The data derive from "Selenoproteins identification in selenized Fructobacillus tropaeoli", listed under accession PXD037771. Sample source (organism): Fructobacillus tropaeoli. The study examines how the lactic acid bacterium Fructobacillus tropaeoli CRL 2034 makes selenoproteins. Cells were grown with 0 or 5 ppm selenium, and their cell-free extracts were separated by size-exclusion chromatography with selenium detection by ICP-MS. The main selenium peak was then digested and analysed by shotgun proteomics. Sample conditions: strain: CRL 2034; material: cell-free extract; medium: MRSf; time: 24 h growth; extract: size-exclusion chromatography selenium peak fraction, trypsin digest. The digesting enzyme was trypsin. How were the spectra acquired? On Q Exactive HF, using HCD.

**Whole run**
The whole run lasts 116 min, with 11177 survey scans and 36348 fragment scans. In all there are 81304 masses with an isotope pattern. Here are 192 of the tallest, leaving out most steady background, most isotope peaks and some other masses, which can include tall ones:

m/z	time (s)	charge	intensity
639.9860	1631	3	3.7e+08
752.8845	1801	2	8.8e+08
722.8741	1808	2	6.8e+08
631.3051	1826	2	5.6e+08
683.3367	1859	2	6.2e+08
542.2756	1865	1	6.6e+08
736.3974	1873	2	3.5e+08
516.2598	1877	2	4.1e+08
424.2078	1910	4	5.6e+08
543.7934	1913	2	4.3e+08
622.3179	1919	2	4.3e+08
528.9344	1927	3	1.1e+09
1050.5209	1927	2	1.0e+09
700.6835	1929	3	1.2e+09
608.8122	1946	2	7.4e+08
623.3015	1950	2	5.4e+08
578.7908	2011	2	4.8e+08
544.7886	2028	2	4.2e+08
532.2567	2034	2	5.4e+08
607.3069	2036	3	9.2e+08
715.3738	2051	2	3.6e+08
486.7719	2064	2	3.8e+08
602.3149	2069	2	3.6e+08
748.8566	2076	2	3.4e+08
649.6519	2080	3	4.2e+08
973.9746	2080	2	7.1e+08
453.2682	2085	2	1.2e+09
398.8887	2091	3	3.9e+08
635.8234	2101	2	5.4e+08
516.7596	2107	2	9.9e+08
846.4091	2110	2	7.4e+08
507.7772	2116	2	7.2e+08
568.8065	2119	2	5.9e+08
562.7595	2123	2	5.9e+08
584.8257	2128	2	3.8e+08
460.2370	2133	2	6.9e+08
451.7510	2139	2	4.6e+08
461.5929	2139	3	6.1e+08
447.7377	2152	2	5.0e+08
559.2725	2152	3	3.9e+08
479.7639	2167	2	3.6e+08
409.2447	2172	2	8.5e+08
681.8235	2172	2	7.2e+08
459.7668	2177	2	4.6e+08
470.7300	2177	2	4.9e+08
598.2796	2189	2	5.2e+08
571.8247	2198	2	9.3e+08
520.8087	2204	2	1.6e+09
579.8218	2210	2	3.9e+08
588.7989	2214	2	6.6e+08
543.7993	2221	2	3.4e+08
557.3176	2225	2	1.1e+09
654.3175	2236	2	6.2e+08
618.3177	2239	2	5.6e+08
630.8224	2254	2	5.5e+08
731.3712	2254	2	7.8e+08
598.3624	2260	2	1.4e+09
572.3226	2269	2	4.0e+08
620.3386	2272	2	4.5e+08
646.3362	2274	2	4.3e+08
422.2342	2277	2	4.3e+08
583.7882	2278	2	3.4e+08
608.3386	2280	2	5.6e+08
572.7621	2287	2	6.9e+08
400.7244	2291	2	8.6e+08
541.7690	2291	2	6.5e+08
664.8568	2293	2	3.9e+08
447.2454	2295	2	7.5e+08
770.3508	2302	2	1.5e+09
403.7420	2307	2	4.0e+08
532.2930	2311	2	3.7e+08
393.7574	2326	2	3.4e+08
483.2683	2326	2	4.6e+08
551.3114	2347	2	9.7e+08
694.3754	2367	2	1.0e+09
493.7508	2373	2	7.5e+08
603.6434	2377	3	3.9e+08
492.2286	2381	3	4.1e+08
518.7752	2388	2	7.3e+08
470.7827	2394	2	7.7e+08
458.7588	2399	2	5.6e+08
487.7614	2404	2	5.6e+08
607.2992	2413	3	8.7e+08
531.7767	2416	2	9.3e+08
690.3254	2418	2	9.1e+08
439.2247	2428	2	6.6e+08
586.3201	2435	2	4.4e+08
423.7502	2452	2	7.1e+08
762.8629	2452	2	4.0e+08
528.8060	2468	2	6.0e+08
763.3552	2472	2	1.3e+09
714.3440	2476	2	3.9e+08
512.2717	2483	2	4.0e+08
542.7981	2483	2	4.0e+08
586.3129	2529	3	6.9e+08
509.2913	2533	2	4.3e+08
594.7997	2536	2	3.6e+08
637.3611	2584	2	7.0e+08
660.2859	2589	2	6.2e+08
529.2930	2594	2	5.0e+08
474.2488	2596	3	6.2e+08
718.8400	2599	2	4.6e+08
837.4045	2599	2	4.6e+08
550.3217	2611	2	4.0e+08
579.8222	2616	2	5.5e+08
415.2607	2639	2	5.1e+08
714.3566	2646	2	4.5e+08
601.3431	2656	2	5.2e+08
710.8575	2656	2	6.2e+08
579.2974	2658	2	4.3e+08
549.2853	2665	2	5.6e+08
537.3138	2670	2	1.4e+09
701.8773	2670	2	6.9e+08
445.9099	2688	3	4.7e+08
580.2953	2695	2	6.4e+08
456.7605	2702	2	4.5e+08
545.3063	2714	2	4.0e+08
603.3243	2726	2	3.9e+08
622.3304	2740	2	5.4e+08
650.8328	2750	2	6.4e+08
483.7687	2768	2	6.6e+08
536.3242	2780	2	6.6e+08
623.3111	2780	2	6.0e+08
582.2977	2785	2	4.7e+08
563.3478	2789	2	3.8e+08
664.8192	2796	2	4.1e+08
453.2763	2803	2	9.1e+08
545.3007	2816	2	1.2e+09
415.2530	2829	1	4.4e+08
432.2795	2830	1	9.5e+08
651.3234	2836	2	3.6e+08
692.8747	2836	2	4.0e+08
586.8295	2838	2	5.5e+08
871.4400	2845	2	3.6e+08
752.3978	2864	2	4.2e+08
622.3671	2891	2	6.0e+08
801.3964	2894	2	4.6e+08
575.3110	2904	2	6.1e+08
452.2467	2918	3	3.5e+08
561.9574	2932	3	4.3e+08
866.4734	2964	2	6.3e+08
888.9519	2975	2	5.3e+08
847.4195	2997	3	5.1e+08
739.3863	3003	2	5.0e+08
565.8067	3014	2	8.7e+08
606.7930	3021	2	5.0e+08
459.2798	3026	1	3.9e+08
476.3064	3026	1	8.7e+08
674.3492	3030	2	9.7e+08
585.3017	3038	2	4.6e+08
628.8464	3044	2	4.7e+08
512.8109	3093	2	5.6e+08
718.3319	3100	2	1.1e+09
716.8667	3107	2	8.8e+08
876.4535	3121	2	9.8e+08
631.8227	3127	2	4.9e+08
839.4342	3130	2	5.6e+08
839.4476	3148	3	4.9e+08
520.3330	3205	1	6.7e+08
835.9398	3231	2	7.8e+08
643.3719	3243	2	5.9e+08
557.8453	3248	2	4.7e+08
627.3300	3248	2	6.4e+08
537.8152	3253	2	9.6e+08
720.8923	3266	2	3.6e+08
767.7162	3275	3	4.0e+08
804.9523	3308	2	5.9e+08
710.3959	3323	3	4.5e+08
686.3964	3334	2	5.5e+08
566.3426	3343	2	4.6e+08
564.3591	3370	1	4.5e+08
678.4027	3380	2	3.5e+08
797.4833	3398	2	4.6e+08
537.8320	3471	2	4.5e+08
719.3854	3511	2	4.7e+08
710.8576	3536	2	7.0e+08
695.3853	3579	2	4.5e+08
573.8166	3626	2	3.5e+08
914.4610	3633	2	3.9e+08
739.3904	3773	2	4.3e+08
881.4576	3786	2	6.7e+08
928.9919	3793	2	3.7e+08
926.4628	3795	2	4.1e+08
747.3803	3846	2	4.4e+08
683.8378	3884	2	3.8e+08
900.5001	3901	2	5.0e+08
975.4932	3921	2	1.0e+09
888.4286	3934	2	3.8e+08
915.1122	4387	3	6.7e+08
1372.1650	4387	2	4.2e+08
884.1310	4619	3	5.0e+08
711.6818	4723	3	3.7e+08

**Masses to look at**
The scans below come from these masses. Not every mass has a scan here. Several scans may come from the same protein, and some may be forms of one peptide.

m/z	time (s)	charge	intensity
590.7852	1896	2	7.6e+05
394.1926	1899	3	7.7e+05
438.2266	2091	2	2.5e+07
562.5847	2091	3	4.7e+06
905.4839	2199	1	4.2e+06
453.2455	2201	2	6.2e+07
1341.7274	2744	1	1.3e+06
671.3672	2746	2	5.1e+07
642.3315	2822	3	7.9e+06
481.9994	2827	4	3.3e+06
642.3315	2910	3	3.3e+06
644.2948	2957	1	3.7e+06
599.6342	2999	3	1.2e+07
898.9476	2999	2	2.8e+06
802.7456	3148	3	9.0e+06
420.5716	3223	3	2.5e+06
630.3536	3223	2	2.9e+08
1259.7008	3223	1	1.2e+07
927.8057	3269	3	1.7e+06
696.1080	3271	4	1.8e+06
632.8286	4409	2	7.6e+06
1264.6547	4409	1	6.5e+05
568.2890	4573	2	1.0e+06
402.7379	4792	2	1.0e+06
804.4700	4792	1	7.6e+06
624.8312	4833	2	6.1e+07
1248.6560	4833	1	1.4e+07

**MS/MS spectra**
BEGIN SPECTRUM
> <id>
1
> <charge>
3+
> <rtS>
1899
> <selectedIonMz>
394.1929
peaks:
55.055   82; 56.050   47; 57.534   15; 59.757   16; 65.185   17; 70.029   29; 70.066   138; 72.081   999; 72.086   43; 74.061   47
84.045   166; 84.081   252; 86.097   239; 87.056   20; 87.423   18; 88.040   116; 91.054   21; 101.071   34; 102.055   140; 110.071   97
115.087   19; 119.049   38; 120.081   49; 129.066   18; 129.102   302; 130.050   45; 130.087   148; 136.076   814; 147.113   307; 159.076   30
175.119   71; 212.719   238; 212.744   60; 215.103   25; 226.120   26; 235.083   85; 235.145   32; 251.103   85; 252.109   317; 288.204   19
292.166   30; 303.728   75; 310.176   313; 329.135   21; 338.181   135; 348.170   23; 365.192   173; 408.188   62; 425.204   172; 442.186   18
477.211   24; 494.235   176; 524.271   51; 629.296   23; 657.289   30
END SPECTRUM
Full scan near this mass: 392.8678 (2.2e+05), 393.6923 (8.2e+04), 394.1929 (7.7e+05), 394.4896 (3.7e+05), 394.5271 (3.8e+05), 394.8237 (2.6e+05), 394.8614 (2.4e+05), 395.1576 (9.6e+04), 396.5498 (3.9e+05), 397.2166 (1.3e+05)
Peak annotations: {"y_1": 147.11, "y_1^2+": 74.06, "y_2": 310.18, "y_3": 425.20, "y_4": 524.27, "b_2": 252.11, "b_3": 365.19, "b_4": 494.24, "y_1-H2O": 129.10, "y_1-NH3": 130.09, "y_2-H2O": 292.17, "b_2-NH3": 235.08, "b_3-NH3": 348.17, "b_4-NH3": 477.21, "a_1": 87.06, "internal VD": 215.10, "V immonium": 72.08, "E-H2O immonium": 84.05, "K-NH3 immonium": 84.08, "L/I immonium": 86.10, "D immonium": 88.04, "E immonium": 102.06, "H immonium": 110.07, "Y immonium": 136.08}
Interpretation: NHIEYVDYK
How sure: high, 99%
Competing matches: -
Protein: Small ribosomal subunit protein bS18 (rpsR, A0A3F3H4R0)

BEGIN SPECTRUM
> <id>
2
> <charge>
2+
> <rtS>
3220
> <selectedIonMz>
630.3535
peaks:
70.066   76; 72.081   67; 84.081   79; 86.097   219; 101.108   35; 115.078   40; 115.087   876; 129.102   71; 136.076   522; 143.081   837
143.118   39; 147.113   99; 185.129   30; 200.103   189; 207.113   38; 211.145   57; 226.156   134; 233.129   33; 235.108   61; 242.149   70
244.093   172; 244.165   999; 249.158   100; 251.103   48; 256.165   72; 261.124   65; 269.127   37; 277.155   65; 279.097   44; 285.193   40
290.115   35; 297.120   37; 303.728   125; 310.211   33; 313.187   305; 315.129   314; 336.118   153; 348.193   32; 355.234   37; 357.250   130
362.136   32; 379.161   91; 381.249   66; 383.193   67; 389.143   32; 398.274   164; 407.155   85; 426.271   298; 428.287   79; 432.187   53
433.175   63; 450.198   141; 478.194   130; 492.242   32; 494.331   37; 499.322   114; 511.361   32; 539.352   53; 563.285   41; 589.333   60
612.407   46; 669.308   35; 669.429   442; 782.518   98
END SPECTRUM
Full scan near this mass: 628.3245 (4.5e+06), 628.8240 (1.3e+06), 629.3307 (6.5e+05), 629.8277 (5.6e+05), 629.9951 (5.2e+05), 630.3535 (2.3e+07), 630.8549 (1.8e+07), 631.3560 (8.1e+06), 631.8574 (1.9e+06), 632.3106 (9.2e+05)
Peak annotations: {"y_1": 147.11, "y_2": 244.17, "y_3": 357.25, "y_4": 428.29, "y_5": 499.32, "y_6": 612.41, "y_7": 669.43, "y_8": 782.52, "b_2": 143.08, "b_3": 200.10, "b_4": 315.13, "b_5": 478.19, "y_1-H2O": 129.10, "y_2-H2O": 226.16, "b_4-H2O": 297.12, "a_2": 115.09, "a_5": 450.20, "internal LA": 185.13, "internal LP": 211.15, "internal GLA": 242.15, "internal AGD": 244.09, "internal YI-CO": 249.16, "internal DY-CO": 251.10, "internal LAA": 256.17, "internal YI": 277.16, "internal DY": 279.10, "internal GLAA": 313.19, "internal GDY": 336.12, "internal IGLA": 355.23, "internal AGDY": 407.16, "P immonium": 70.07, "K-NH3 immonium": 84.08, "L/I immonium": 86.10, "K immonium": 101.11, "Y immonium": 136.08}
Interpretation: AAGDYIGLAALPK
How sure: high, 99%
Competing matches: -
Protein: Small ribosomal subunit protein uS14 (rpsN, A0A3F3H7H5)

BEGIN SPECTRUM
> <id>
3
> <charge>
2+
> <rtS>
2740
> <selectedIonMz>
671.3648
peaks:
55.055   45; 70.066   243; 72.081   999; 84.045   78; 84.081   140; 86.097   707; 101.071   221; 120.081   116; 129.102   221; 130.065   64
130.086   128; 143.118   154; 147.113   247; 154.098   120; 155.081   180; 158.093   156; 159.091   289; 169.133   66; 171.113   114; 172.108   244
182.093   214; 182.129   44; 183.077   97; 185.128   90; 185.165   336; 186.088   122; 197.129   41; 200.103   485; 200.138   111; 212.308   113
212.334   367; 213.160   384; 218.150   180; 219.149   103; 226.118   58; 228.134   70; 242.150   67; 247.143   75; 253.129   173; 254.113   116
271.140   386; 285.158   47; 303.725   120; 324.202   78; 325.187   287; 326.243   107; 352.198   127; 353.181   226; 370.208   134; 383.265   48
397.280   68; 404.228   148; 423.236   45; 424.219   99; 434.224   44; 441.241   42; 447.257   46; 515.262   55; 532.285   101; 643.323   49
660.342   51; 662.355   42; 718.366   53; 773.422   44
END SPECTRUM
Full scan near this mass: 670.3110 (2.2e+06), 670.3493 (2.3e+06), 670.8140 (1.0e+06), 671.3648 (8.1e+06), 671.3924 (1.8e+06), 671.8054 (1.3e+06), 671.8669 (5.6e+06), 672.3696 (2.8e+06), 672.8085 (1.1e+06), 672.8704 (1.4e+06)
Peak annotations: {"y_1": 147.11, "y_2": 218.15, "y_3": 404.23, "y_4": 532.29, "y_5": 660.34, "y_6": 773.42, "b_2": 200.10, "b_3": 271.14, "b_4": 370.21, "b_5": 441.24, "y_1-H2O": 129.10, "y_1-NH3": 130.09, "y_2-H2O": 200.14, "y_4-NH3": 515.26, "y_5-NH3": 643.32, "b_2-H2O": 182.09, "b_2-NH3": 183.08, "b_3-H2O": 253.13, "b_3-NH3": 254.11, "b_4-H2O": 352.20, "b_4-NH3": 353.18, "b_5-H2O": 423.24, "b_5-NH3": 424.22, "a_1": 101.07, "a_2": 172.11, "p-H2O^2+": 662.36, "internal AV-CO": 143.12, "internal AV": 171.11, "internal QL": 242.15, "V immonium": 72.08, "Q-NH3 immonium": 84.05, "K-NH3 immonium": 84.08, "L/I immonium": 86.10, "W immonium": 159.09}
Interpretation: QAAVAQLQQWAK
How sure: high, 99%
Competing matches: -
Protein: Uncharacterized protein (FTRO_0060870, A0A3F3HAF0)
Looks chimeric with: VLIAVQGDVTAQK (2+), giving b_2 213.16, b_3 326.24, b_4 397.28, y_4 447.26, y_7 718.37

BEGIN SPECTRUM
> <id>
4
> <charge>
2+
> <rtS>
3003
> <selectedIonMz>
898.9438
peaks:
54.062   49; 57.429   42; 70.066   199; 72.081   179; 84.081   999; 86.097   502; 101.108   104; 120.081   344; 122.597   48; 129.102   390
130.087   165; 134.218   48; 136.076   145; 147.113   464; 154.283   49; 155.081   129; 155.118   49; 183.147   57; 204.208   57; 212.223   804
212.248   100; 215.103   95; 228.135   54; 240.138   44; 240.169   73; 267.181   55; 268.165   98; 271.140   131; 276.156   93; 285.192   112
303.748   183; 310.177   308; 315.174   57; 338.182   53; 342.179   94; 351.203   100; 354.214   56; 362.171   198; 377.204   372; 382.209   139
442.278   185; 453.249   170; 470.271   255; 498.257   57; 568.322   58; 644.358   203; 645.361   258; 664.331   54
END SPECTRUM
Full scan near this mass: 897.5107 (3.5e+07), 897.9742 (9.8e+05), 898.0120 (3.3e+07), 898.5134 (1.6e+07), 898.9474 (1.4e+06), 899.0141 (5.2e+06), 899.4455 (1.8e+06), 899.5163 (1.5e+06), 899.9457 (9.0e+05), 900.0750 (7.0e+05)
Peak annotations: {"y_1": 147.11, "y_2": 310.18, "b_2": 215.10, "b_3": 362.17, "y_1-H2O": 129.10, "y_1-NH3": 130.09, "V immonium": 72.08, "K-NH3 immonium": 84.08, "L/I immonium": 86.10, "K immonium": 101.11, "F immonium": 120.08, "Y immonium": 136.08}
Interpretation: VDFIAANHIEYVDYK
How sure: fairly high, 90%
Competing matches: -
Protein: Small ribosomal subunit protein bS18 (rpsR, A0A3F3H4R0)
Looks chimeric with: KGVNAPGVSINLPGITEK (2+), giving y_2 276.16, b_3 285.19, y_3 377.20, b_5 470.27, y_6 644.36

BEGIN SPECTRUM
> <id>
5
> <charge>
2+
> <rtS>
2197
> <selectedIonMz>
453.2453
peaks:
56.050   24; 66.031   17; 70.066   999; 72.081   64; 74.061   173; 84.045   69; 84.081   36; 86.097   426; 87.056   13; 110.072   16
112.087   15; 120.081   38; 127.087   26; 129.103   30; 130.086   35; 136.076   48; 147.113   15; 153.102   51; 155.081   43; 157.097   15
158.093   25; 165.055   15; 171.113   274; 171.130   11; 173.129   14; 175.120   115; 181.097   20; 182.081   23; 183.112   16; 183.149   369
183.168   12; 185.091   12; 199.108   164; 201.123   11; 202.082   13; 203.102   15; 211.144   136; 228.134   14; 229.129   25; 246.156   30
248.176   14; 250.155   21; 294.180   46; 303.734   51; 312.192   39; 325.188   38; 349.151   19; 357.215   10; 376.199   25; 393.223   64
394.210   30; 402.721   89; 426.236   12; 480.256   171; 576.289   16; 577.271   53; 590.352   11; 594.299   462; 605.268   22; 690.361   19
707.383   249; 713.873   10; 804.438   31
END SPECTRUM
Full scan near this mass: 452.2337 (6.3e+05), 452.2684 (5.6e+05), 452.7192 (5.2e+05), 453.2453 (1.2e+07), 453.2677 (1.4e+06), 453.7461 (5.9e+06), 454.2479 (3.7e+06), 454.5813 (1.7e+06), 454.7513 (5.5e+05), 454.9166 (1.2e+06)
Peak annotations: {"y_1": 175.12, "y_2": 246.16, "y_3": 393.22, "y_4": 480.26, "y_5": 594.30, "y_6": 707.38, "y_7": 804.44, "y_7^2+": 402.72, "b_2": 199.11, "b_3": 312.19, "b_4": 426.24, "y_1-NH3": 158.09, "y_2-NH3": 229.13, "y_3-NH3": 376.20, "y_5-H2O": 576.29, "y_5-NH3": 577.27, "y_6-NH3": 690.36, "y_7-NH3^2+": 394.21, "b_2-H2O": 181.10, "b_3-H2O": 294.18, "a_1": 74.06, "a_2": 171.11, "internal PL-CO": 183.15, "internal NS": 202.08, "internal PL": 211.14, "internal LN": 228.13, "internal PLN": 325.19, "internal NSF": 349.15, "P immonium": 70.07, "L/I immonium": 86.10, "N immonium": 87.06, "R-NH3 immonium": 112.09, "F immonium": 120.08}
Interpretation: TPLNSFAR
How sure: high, 99%
Competing matches: -
Protein: Uncharacterized protein (FTRO_0060870, A0A3F3HAF0)

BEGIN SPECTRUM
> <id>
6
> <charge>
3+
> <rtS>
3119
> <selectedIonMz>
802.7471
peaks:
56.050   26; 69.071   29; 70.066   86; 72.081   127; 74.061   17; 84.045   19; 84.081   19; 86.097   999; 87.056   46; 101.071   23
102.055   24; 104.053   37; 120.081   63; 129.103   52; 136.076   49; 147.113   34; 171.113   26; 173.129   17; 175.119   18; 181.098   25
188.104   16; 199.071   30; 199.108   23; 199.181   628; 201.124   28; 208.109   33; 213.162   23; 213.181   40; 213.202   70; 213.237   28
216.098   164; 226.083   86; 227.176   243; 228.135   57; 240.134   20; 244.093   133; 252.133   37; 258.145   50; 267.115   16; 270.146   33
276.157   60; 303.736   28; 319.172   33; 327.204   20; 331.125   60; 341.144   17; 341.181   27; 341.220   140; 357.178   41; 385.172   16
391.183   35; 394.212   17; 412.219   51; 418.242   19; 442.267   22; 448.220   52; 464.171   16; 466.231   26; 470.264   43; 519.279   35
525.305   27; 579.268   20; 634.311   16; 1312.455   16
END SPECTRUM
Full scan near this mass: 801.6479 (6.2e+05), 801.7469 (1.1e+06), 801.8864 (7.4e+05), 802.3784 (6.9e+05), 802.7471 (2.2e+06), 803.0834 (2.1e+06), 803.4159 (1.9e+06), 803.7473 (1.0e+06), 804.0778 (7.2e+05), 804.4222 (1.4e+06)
Peak annotations: none made
Interpretation: unassigned

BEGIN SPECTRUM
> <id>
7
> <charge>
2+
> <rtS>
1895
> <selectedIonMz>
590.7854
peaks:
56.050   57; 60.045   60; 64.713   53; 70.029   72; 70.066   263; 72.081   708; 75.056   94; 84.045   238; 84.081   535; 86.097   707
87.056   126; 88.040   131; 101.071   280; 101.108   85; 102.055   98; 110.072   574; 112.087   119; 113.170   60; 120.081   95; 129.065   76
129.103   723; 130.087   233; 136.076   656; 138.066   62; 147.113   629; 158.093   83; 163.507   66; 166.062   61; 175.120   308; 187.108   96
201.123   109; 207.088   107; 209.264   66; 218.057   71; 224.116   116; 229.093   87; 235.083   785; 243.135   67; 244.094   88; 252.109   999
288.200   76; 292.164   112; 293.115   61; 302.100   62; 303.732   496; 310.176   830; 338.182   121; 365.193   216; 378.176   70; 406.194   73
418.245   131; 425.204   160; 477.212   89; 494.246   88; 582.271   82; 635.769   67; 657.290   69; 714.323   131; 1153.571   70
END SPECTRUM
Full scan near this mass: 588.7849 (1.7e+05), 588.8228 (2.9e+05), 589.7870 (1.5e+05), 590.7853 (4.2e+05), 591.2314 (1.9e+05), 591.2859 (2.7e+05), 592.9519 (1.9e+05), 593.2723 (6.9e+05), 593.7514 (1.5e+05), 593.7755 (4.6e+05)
The same neutral mass as scan 1, at another charge and at about the same time. Recurring here: scan 1's b_2, b_3, y_1, y_2 and y_3.
Peak annotations: {"y_1": 147.11, "y_2": 310.18, "y_3": 425.20, "b_2": 252.11, "b_3": 365.19, "y_1-H2O": 129.10, "y_1-NH3": 130.09, "y_2-H2O": 292.16, "b_2-NH3": 235.08, "b_4-NH3": 477.21, "a_1": 87.06, "a_2": 224.12, "p-NH3^2+": 582.27, "internal IE": 243.14, "internal EY": 293.12, "internal IEY": 406.19, "V immonium": 72.08, "E-H2O immonium": 84.05, "K-NH3 immonium": 84.08, "L/I immonium": 86.10, "D immonium": 88.04, "K immonium": 101.11, "E immonium": 102.06, "H immonium": 110.07, "Y immonium": 136.08}
Interpretation: NHIEYVDYK
How sure: high, 99%
Competing matches: -
Protein: Small ribosomal subunit protein bS18 (rpsR, A0A3F3H4R0)

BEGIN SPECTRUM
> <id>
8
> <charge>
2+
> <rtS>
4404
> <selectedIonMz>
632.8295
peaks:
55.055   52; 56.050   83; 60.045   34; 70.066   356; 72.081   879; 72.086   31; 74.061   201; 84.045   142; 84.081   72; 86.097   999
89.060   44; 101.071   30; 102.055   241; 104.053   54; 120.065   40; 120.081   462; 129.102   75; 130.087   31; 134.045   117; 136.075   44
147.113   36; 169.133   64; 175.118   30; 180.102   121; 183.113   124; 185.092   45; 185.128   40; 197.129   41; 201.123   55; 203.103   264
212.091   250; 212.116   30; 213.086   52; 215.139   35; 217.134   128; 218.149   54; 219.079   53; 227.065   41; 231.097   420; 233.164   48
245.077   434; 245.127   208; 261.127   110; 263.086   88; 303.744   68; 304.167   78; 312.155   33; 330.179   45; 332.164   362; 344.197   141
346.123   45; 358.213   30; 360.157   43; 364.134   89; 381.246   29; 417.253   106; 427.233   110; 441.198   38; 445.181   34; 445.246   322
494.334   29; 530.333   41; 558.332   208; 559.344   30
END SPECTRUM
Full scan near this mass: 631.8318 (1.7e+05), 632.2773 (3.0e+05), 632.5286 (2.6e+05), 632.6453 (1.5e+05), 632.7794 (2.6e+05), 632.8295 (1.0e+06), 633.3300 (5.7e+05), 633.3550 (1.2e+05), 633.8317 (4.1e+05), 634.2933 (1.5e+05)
Peak annotations: {"y_1": 134.05, "y_2": 263.09, "y_3": 364.13, "b_2": 261.13, "b_3": 332.16, "b_4": 445.25, "b_5": 558.33, "y_2-H2O": 245.08, "y_3-H2O": 346.12, "b_2-CH4SO": 197.13, "b_4-H2O": 427.23, "b_5-CH4SO": 494.33, "a_3": 304.17, "a_4": 417.25, "a_5": 530.33, "internal VT-H2O": 183.11, "internal AL": 185.13, "internal VT": 201.12, "internal TE-CO": 203.10, "internal TE-H2O": 213.09, "internal PF-CO": 217.13, "internal M[+15.9949]A": 219.08, "internal TE": 231.10, "internal PF": 245.13, "internal PFV": 344.20, "internal LPF": 358.21, "P immonium": 70.07, "V immonium": 72.08, "T immonium": 74.06, "E-H2O immonium": 84.05, "L/I immonium": 86.10, "E immonium": 102.06, "M immonium": 104.05, "F immonium": 120.08}
Interpretation: IM[+15.9949]ALLPFVTED
How sure: high, 99%
Competing matches: -
Protein: Small ribosomal subunit protein bS18 (rpsR, A0A3F3H4R0)

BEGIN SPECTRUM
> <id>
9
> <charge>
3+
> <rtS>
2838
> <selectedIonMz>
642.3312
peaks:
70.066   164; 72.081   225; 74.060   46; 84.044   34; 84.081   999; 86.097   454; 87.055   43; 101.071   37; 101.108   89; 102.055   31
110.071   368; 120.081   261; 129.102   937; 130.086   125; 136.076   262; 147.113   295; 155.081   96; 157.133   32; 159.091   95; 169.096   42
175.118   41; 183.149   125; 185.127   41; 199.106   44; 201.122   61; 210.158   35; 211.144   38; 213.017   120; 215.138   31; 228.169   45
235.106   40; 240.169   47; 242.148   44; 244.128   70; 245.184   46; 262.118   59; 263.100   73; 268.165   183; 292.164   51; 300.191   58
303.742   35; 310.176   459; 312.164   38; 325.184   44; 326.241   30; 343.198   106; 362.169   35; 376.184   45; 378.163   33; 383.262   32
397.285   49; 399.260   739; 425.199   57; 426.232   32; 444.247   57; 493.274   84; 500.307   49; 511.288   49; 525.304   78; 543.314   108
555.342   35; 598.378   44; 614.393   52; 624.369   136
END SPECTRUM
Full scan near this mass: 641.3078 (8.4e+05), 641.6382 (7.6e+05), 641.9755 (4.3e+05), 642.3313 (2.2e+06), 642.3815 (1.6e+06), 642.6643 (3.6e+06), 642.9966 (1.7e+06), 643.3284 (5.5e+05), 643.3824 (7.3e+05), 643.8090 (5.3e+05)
Relative to scan 4, the neutral mass is about 128.10 Da heavier. The peaks in common include that scan's y_1 and y_2. Shifted by that mass: scan 4's b_2 to 343.20 (b_3 here).
Peak annotations: {"y_1": 147.11, "y_1^2+": 74.06, "y_2": 310.18, "y_3": 425.20, "b_2": 228.17, "b_3": 343.20, "y_1-H2O": 129.10, "y_1-NH3": 130.09, "y_2-H2O": 292.16, "b_2-H2O": 210.16, "b_2-NH3": 211.14, "b_3-H2O": 325.18, "a_1": 101.11, "internal VDF": 362.17, "internal DFI": 376.18, "internal YVD": 378.16, "V immonium": 72.08, "E-H2O immonium": 84.04, "K-NH3 immonium": 84.08, "L/I immonium": 86.10, "N immonium": 87.06, "E immonium": 102.06, "H immonium": 110.07, "F immonium": 120.08, "Y immonium": 136.08}
Interpretation: KVDFIAANHIEYVDYK
How sure: fairly high, 90%
Competing matches: -
Protein: Small ribosomal subunit protein bS18 (rpsR, A0A3F3H4R0)

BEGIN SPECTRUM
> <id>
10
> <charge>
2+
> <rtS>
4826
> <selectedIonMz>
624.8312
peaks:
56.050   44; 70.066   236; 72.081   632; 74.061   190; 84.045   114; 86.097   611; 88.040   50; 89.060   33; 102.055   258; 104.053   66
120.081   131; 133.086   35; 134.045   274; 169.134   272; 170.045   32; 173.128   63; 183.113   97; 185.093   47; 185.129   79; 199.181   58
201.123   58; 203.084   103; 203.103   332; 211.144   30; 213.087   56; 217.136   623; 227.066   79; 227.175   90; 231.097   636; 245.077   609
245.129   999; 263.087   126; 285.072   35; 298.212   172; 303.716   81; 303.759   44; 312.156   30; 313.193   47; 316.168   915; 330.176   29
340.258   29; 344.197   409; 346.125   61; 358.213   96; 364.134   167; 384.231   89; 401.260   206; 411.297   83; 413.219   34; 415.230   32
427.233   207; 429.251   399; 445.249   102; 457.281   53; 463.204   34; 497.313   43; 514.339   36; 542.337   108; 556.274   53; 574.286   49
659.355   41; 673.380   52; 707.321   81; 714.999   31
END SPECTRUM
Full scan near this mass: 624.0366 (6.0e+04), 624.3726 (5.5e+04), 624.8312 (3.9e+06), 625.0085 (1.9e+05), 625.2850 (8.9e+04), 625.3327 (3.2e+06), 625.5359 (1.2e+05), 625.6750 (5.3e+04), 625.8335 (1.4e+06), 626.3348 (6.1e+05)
Compared with scan 8, the neutral mass is about 16.00 Da lighter. Recurring here: that scan's y_1, y_2 and y_3. Moved by the same mass: scan 8's b_2 to 245.13, b_3 to 316.17, b_4 to 429.25, b_5 to 542.34.
Peak annotations: {"y_1": 134.05, "y_2": 263.09, "y_3": 364.13, "y_4": 463.20, "y_6": 707.32, "b_2": 245.13, "b_3": 316.17, "b_4": 429.25, "b_5": 542.34, "y_2-H2O": 245.08, "y_3-H2O": 346.13, "a_2": 217.14, "a_4": 401.26, "a_5": 514.34, "internal VT-CO": 173.13, "internal VT-H2O": 183.11, "internal AL": 185.13, "internal LL-CO": 199.18, "internal VT": 201.12, "internal MA": 203.08, "internal TE-CO": 203.10, "internal LP": 211.14, "internal TE-H2O": 213.09, "internal LL": 227.18, "internal TE": 231.10, "internal ALL": 298.21, "internal PFV": 344.20, "internal LPF": 358.21, "internal LPFV": 457.28, "internal PFVTE": 574.29, "P immonium": 70.07, "V immonium": 72.08, "T immonium": 74.06, "E-H2O immonium": 84.05, "L/I immonium": 86.10, "D immonium": 88.04, "E immonium": 102.06, "M immonium": 104.05, "F immonium": 120.08}
Interpretation: IMALLPFVTED
How sure: high, 99%
Competing matches: -
Protein: Small ribosomal subunit protein bS18 (rpsR, A0A3F3H4R0)

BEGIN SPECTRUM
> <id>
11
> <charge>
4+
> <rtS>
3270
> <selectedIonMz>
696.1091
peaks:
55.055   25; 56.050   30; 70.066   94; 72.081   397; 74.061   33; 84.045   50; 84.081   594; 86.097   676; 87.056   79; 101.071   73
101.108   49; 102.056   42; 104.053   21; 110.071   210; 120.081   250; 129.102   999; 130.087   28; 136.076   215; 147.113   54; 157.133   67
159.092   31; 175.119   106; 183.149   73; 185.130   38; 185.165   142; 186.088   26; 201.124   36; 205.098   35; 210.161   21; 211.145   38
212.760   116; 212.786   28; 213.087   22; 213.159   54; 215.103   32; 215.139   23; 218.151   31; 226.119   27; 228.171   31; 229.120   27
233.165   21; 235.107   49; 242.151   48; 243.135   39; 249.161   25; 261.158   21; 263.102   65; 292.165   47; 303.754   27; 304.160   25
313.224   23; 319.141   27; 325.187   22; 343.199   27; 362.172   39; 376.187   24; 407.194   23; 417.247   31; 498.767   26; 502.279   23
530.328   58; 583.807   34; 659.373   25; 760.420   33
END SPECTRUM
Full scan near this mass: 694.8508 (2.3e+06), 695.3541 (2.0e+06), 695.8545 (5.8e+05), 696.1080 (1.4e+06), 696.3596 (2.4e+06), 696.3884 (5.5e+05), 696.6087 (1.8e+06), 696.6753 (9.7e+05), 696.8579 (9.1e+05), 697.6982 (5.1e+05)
Compared with scan 9, this peptide measures about 856.44 Da heavier. Shared peaks include that scan's b_2 and b_3. Shifted by that mass, divided by the ion's charge: scan 9's y_1^2+ to 502.28 (y_8^2+ here).
Peak annotations: {"y_1": 175.12, "y_2": 304.16, "y_3": 417.25, "y_4": 530.33, "y_5": 659.37, "y_6": 760.42, "y_8^2+": 502.28, "y_9^2+": 583.81, "b_2": 228.17, "b_3": 343.20, "b_9^2+": 498.77, "b_2-H2O": 210.16, "b_2-NH3": 211.15, "b_3-H2O": 325.19, "a_1": 101.11, "internal IA-CO": 157.13, "internal IA": 185.13, "internal AN": 186.09, "internal VD": 215.10, "internal IE-CO": 215.14, "internal FI-CO": 233.17, "internal DF-CO": 235.11, "internal IE": 243.14, "internal FI": 261.16, "internal DF": 263.10, "internal YK": 292.17, "internal VDF": 362.17, "internal DFI": 376.19, "internal DYK": 407.19, "V immonium": 72.08, "T immonium": 74.06, "E-H2O immonium": 84.05, "K-NH3 immonium": 84.08, "L/I immonium": 86.10, "N immonium": 87.06, "E immonium": 102.06, "H immonium": 110.07, "F immonium": 120.08, "Y immonium": 136.08}
Interpretation: KVDFIAANHIEYVDYKDTELLER
How sure: high, 99%
Competing matches: -
Protein: Small ribosomal subunit protein bS18 (rpsR, A0A3F3H4R0)

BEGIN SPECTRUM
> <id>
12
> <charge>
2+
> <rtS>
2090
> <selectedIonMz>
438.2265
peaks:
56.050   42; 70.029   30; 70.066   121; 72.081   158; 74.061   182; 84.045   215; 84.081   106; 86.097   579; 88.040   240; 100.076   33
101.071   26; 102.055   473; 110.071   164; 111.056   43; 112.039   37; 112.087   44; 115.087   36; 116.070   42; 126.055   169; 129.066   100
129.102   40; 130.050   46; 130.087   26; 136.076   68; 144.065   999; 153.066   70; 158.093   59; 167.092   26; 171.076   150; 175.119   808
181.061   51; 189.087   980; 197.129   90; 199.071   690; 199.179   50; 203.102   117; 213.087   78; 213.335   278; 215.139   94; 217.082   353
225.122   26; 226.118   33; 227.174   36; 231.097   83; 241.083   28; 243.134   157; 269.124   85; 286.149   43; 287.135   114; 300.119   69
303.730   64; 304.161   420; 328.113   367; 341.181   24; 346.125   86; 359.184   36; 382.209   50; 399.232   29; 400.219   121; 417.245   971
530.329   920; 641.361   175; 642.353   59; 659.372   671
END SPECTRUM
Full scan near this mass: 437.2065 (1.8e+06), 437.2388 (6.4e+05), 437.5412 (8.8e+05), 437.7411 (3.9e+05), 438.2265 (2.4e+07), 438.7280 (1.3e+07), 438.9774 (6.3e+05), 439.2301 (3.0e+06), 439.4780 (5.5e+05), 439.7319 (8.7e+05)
Relative to scan 11, this peptide measures about 1905.97 Da lighter. Recurring here: scan 11's y_1, y_2, y_3, y_4 and y_5.
Peak annotations: {"y_1": 175.12, "y_2": 304.16, "y_3": 417.25, "y_4": 530.33, "y_5": 659.37, "b_2": 217.08, "b_3": 346.13, "y_1-NH3": 158.09, "y_2-H2O": 286.15, "y_2-NH3": 287.14, "y_3-H2O": 399.23, "y_3-NH3": 400.22, "y_5-H2O": 641.36, "b_2-H2O": 199.07, "b_3-H2O": 328.11, "a_1": 88.04, "a_2": 189.09, "internal LL-CO": 199.18, "internal TE-CO": 203.10, "internal TE-H2O": 213.09, "internal EL-CO": 215.14, "internal EL-H2O": 225.12, "internal LL": 227.17, "internal TE": 231.10, "internal EL": 243.13, "T immonium": 74.06, "E-H2O immonium": 84.05, "L/I immonium": 86.10, "E immonium": 102.06, "R-NH3 immonium": 112.09}
Interpretation: DTELLER
How sure: high, 99%
Competing matches: -
Protein: Small ribosomal subunit protein bS18 (rpsR, A0A3F3H4R0)

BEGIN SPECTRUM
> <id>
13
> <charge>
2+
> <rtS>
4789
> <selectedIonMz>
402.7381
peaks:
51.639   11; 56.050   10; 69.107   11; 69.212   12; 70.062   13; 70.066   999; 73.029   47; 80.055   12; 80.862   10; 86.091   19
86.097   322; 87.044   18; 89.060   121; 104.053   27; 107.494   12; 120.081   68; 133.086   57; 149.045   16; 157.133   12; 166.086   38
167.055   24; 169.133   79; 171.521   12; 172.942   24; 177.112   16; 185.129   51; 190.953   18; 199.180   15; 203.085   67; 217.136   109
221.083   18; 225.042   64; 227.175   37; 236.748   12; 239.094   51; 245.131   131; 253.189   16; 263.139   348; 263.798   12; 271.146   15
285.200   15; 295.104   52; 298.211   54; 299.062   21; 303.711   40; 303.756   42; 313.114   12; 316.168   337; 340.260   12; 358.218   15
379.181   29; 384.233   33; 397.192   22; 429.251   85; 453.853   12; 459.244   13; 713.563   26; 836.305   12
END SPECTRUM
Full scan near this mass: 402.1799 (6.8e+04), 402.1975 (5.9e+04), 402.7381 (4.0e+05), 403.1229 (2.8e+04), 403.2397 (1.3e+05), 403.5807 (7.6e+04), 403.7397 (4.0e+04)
Compared with scan 10, the neutral mass is about 444.19 Da lighter. Shared peaks include that scan's b_2, b_3 and b_4. Moved by the same mass: scan 10's y_6 to 263.14 (y_2 here).
Peak annotations: {"y_1": 166.09, "y_2": 263.14, "b_2": 245.13, "b_3": 316.17, "b_4": 429.25, "a_2": 217.14, "internal AL-CO": 157.13, "internal AL": 185.13, "internal LL-CO": 199.18, "internal MA": 203.09, "internal LL": 227.18, "internal ALL": 298.21, "P immonium": 70.07, "L/I immonium": 86.10, "M immonium": 104.05, "F immonium": 120.08}
Interpretation: IMALLPF
How sure: fairly high, 90%
Competing matches: -
Protein: Small ribosomal subunit protein bS18 (rpsR, A0A3F3H4R0)

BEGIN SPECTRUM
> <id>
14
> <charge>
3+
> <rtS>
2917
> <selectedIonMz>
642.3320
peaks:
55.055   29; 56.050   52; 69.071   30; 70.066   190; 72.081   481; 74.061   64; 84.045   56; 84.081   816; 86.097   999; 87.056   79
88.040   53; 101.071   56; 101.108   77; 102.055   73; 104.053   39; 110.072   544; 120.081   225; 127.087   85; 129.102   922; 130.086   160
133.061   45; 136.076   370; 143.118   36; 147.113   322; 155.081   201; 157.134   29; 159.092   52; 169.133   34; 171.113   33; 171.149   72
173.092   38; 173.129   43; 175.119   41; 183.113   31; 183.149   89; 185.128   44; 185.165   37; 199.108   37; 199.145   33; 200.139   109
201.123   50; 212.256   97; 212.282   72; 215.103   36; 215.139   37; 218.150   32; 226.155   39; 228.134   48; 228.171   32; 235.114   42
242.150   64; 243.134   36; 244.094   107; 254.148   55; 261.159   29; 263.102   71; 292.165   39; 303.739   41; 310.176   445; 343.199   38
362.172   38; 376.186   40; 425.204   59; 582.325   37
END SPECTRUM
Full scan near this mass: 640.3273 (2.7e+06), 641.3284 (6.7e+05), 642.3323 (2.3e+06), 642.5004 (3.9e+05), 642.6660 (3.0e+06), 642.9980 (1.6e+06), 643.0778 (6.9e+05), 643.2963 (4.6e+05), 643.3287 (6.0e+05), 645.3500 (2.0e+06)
Same precursor as scan 9. The peaks in common include that scan's b_2, b_3, y_1, y_1^2+, y_2 and y_3.
Peak annotations: {"y_1": 147.11, "y_1^2+": 74.06, "y_2": 310.18, "y_3": 425.20, "b_2": 228.17, "b_3": 343.20, "y_1-H2O": 129.10, "y_1-NH3": 130.09, "y_2-H2O": 292.17, "a_1": 101.11, "internal IA-CO": 157.13, "internal IA": 185.13, "internal VD": 215.10, "internal IE-CO": 215.14, "internal IE": 243.13, "internal FI": 261.16, "internal DF": 263.10, "internal VDF": 362.17, "internal DFI": 376.19, "V immonium": 72.08, "E-H2O immonium": 84.05, "K-NH3 immonium": 84.08, "L/I immonium": 86.10, "N immonium": 87.06, "D immonium": 88.04, "E immonium": 102.06, "H immonium": 110.07, "F immonium": 120.08, "Y immonium": 136.08}
Interpretation: KVDFIAANHIEYVDYK
How sure: fairly high, 90%
Competing matches: -
Protein: Small ribosomal subunit protein bS18 (rpsR, A0A3F3H4R0)

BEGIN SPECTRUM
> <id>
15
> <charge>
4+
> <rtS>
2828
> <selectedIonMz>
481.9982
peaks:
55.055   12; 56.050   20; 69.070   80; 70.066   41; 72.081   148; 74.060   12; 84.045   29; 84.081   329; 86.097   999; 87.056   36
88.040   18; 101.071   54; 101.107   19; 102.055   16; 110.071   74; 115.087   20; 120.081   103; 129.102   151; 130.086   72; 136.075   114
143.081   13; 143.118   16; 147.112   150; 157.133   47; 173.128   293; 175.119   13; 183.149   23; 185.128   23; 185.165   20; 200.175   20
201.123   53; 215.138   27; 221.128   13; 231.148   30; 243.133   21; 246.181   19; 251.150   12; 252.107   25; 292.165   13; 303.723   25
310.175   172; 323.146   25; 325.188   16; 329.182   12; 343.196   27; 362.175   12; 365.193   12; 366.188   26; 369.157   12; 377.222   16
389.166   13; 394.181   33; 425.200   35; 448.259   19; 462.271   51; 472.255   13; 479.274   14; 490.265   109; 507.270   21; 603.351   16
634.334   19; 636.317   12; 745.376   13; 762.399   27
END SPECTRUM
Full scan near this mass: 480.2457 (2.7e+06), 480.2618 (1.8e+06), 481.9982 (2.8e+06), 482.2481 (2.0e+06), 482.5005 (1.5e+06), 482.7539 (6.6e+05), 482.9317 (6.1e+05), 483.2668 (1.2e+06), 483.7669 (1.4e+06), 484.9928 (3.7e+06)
Same neutral mass as scan 9, at another charge and at about the same time. The peaks in common include that scan's b_3, y_1, y_1^2+, y_2 and y_3.
Peak annotations: {"y_1": 147.11, "y_1^2+": 74.06, "y_2": 310.18, "y_3": 425.20, "b_3": 343.20, "b_4": 490.27, "b_5": 603.35, "y_1-H2O": 129.10, "y_1-NH3": 130.09, "y_2-H2O": 292.17, "b_3-H2O": 325.19, "b_4-H2O": 472.26, "b_6-NH3^2+": 329.18, "a_1": 101.11, "a_2": 200.18, "a_4": 462.27, "internal AA-CO": 115.09, "internal AA": 143.08, "internal IA-CO": 157.13, "internal IA": 185.13, "internal IE-CO": 215.14, "internal IE": 243.13, "internal HI": 251.15, "internal NH": 252.11, "internal ANH": 323.15, "internal NHI": 365.19, "internal AANH": 394.18, "V immonium": 72.08, "E-H2O immonium": 84.05, "K-NH3 immonium": 84.08, "L/I immonium": 86.10, "N immonium": 87.06, "D immonium": 88.04, "E immonium": 102.06, "H immonium": 110.07, "F immonium": 120.08, "Y immonium": 136.08}
Interpretation: KVDFIAANHIEYVDYK
How sure: fairly high, 90%
Competing matches: -
Protein: Small ribosomal subunit protein bS18 (rpsR, A0A3F3H4R0)

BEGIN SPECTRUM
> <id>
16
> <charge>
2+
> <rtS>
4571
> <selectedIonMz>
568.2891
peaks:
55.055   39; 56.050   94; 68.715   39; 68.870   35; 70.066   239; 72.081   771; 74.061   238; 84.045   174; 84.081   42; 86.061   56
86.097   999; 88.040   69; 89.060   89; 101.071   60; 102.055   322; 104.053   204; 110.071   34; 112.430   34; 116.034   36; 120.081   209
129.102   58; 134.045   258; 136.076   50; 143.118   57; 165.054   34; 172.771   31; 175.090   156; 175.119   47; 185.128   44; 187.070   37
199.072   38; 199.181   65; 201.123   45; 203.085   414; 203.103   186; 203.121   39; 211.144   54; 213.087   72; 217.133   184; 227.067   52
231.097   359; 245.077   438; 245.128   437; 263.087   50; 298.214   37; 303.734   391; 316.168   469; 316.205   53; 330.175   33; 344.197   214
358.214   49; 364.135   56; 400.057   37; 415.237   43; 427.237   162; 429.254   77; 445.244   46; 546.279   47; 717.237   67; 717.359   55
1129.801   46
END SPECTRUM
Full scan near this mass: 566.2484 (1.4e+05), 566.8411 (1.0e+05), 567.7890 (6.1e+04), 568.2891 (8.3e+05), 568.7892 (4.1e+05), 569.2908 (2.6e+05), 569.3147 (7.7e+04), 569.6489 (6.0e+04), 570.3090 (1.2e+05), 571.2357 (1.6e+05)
Against scan 10, this peptide measures about 113.08 Da lighter. Shared peaks include scan 10's y_1, y_2 and y_3. Moved by the same mass: scan 10's b_3 to 203.09 (b_2 here), b_4 to 316.17 (b_3 here), b_5 to 429.25 (b_4 here).
Peak annotations: {"y_1": 134.05, "y_2": 263.09, "y_3": 364.14, "b_2": 203.09, "b_3": 316.17, "b_4": 429.25, "y_1-H2O": 116.03, "y_2-H2O": 245.08, "a_2": 175.09, "internal AL": 185.13, "internal VT": 201.12, "internal TE-CO": 203.10, "internal LP": 211.14, "internal TE-H2O": 213.09, "internal PF-CO": 217.13, "internal TE": 231.10, "internal PF": 245.13, "internal ALL": 298.21, "internal PFV": 344.20, "internal LPF": 358.21, "internal PFVT": 445.24, "P immonium": 70.07, "V immonium": 72.08, "T immonium": 74.06, "E-H2O immonium": 84.05, "L/I immonium": 86.10, "D immonium": 88.04, "E immonium": 102.06, "M immonium": 104.05, "F immonium": 120.08}
Interpretation: MALLPFVTED
How sure: high, 99%
Competing matches: -
Protein: Small ribosomal subunit protein bS18 (rpsR, A0A3F3H4R0)

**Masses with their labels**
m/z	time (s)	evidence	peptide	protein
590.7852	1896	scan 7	NHIEYVDYK	rpsR
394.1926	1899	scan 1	NHIEYVDYK	rpsR
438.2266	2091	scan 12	DTELLER	rpsR
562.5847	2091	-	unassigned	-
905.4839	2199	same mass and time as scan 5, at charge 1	TPLNSFAR	Uncharacterized protein (A0A3F3HAF0)
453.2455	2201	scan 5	TPLNSFAR	Uncharacterized protein (A0A3F3HAF0)
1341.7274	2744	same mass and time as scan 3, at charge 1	QAAVAQLQQWAK	Uncharacterized protein (A0A3F3HAF0)
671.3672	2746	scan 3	QAAVAQLQQWAK	Uncharacterized protein (A0A3F3HAF0)
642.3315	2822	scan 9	KVDFIAANHIEYVDYK	rpsR
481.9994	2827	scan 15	KVDFIAANHIEYVDYK	rpsR
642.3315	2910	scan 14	KVDFIAANHIEYVDYK	rpsR
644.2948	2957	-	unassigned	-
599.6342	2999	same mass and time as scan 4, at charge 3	VDFIAANHIEYVDYK	rpsR
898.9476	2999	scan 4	VDFIAANHIEYVDYK	rpsR
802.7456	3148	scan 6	unassigned	-
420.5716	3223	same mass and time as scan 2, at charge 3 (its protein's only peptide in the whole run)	AAGDYIGLAALPK	rpsN (rests on one peptide)
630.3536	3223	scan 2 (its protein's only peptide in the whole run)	AAGDYIGLAALPK	rpsN (rests on one peptide)
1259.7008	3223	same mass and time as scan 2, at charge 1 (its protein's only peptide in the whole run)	AAGDYIGLAALPK	rpsN (rests on one peptide)
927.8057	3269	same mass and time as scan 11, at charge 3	KVDFIAANHIEYVDYKDTELLER	rpsR
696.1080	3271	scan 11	KVDFIAANHIEYVDYKDTELLER	rpsR
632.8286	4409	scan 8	IM[+15.9949]ALLPFVTED	rpsR
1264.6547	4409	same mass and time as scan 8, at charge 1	IM[+15.9949]ALLPFVTED	rpsR
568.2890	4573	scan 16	MALLPFVTED	rpsR
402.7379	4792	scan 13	IMALLPF	rpsR
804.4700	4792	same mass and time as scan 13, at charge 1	IMALLPF	rpsR
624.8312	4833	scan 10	IMALLPFVTED	rpsR
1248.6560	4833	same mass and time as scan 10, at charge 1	IMALLPFVTED	rpsR

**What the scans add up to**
- Scans 1, 4, 7, 8, 9, 10, 11, 12, 13, 14, 15 and 16: 8 peptides of Small ribosomal subunit protein bS18 (rpsR, A0A3F3H4R0). These scans cover residues 22-44 and 77-87 of its 87 residues.
- Scans 3 and 5: 2 peptides of Uncharacterized protein (FTRO_0060870, A0A3F3HAF0). These scans cover residues 5-12 and 26-37 of its 49 residues.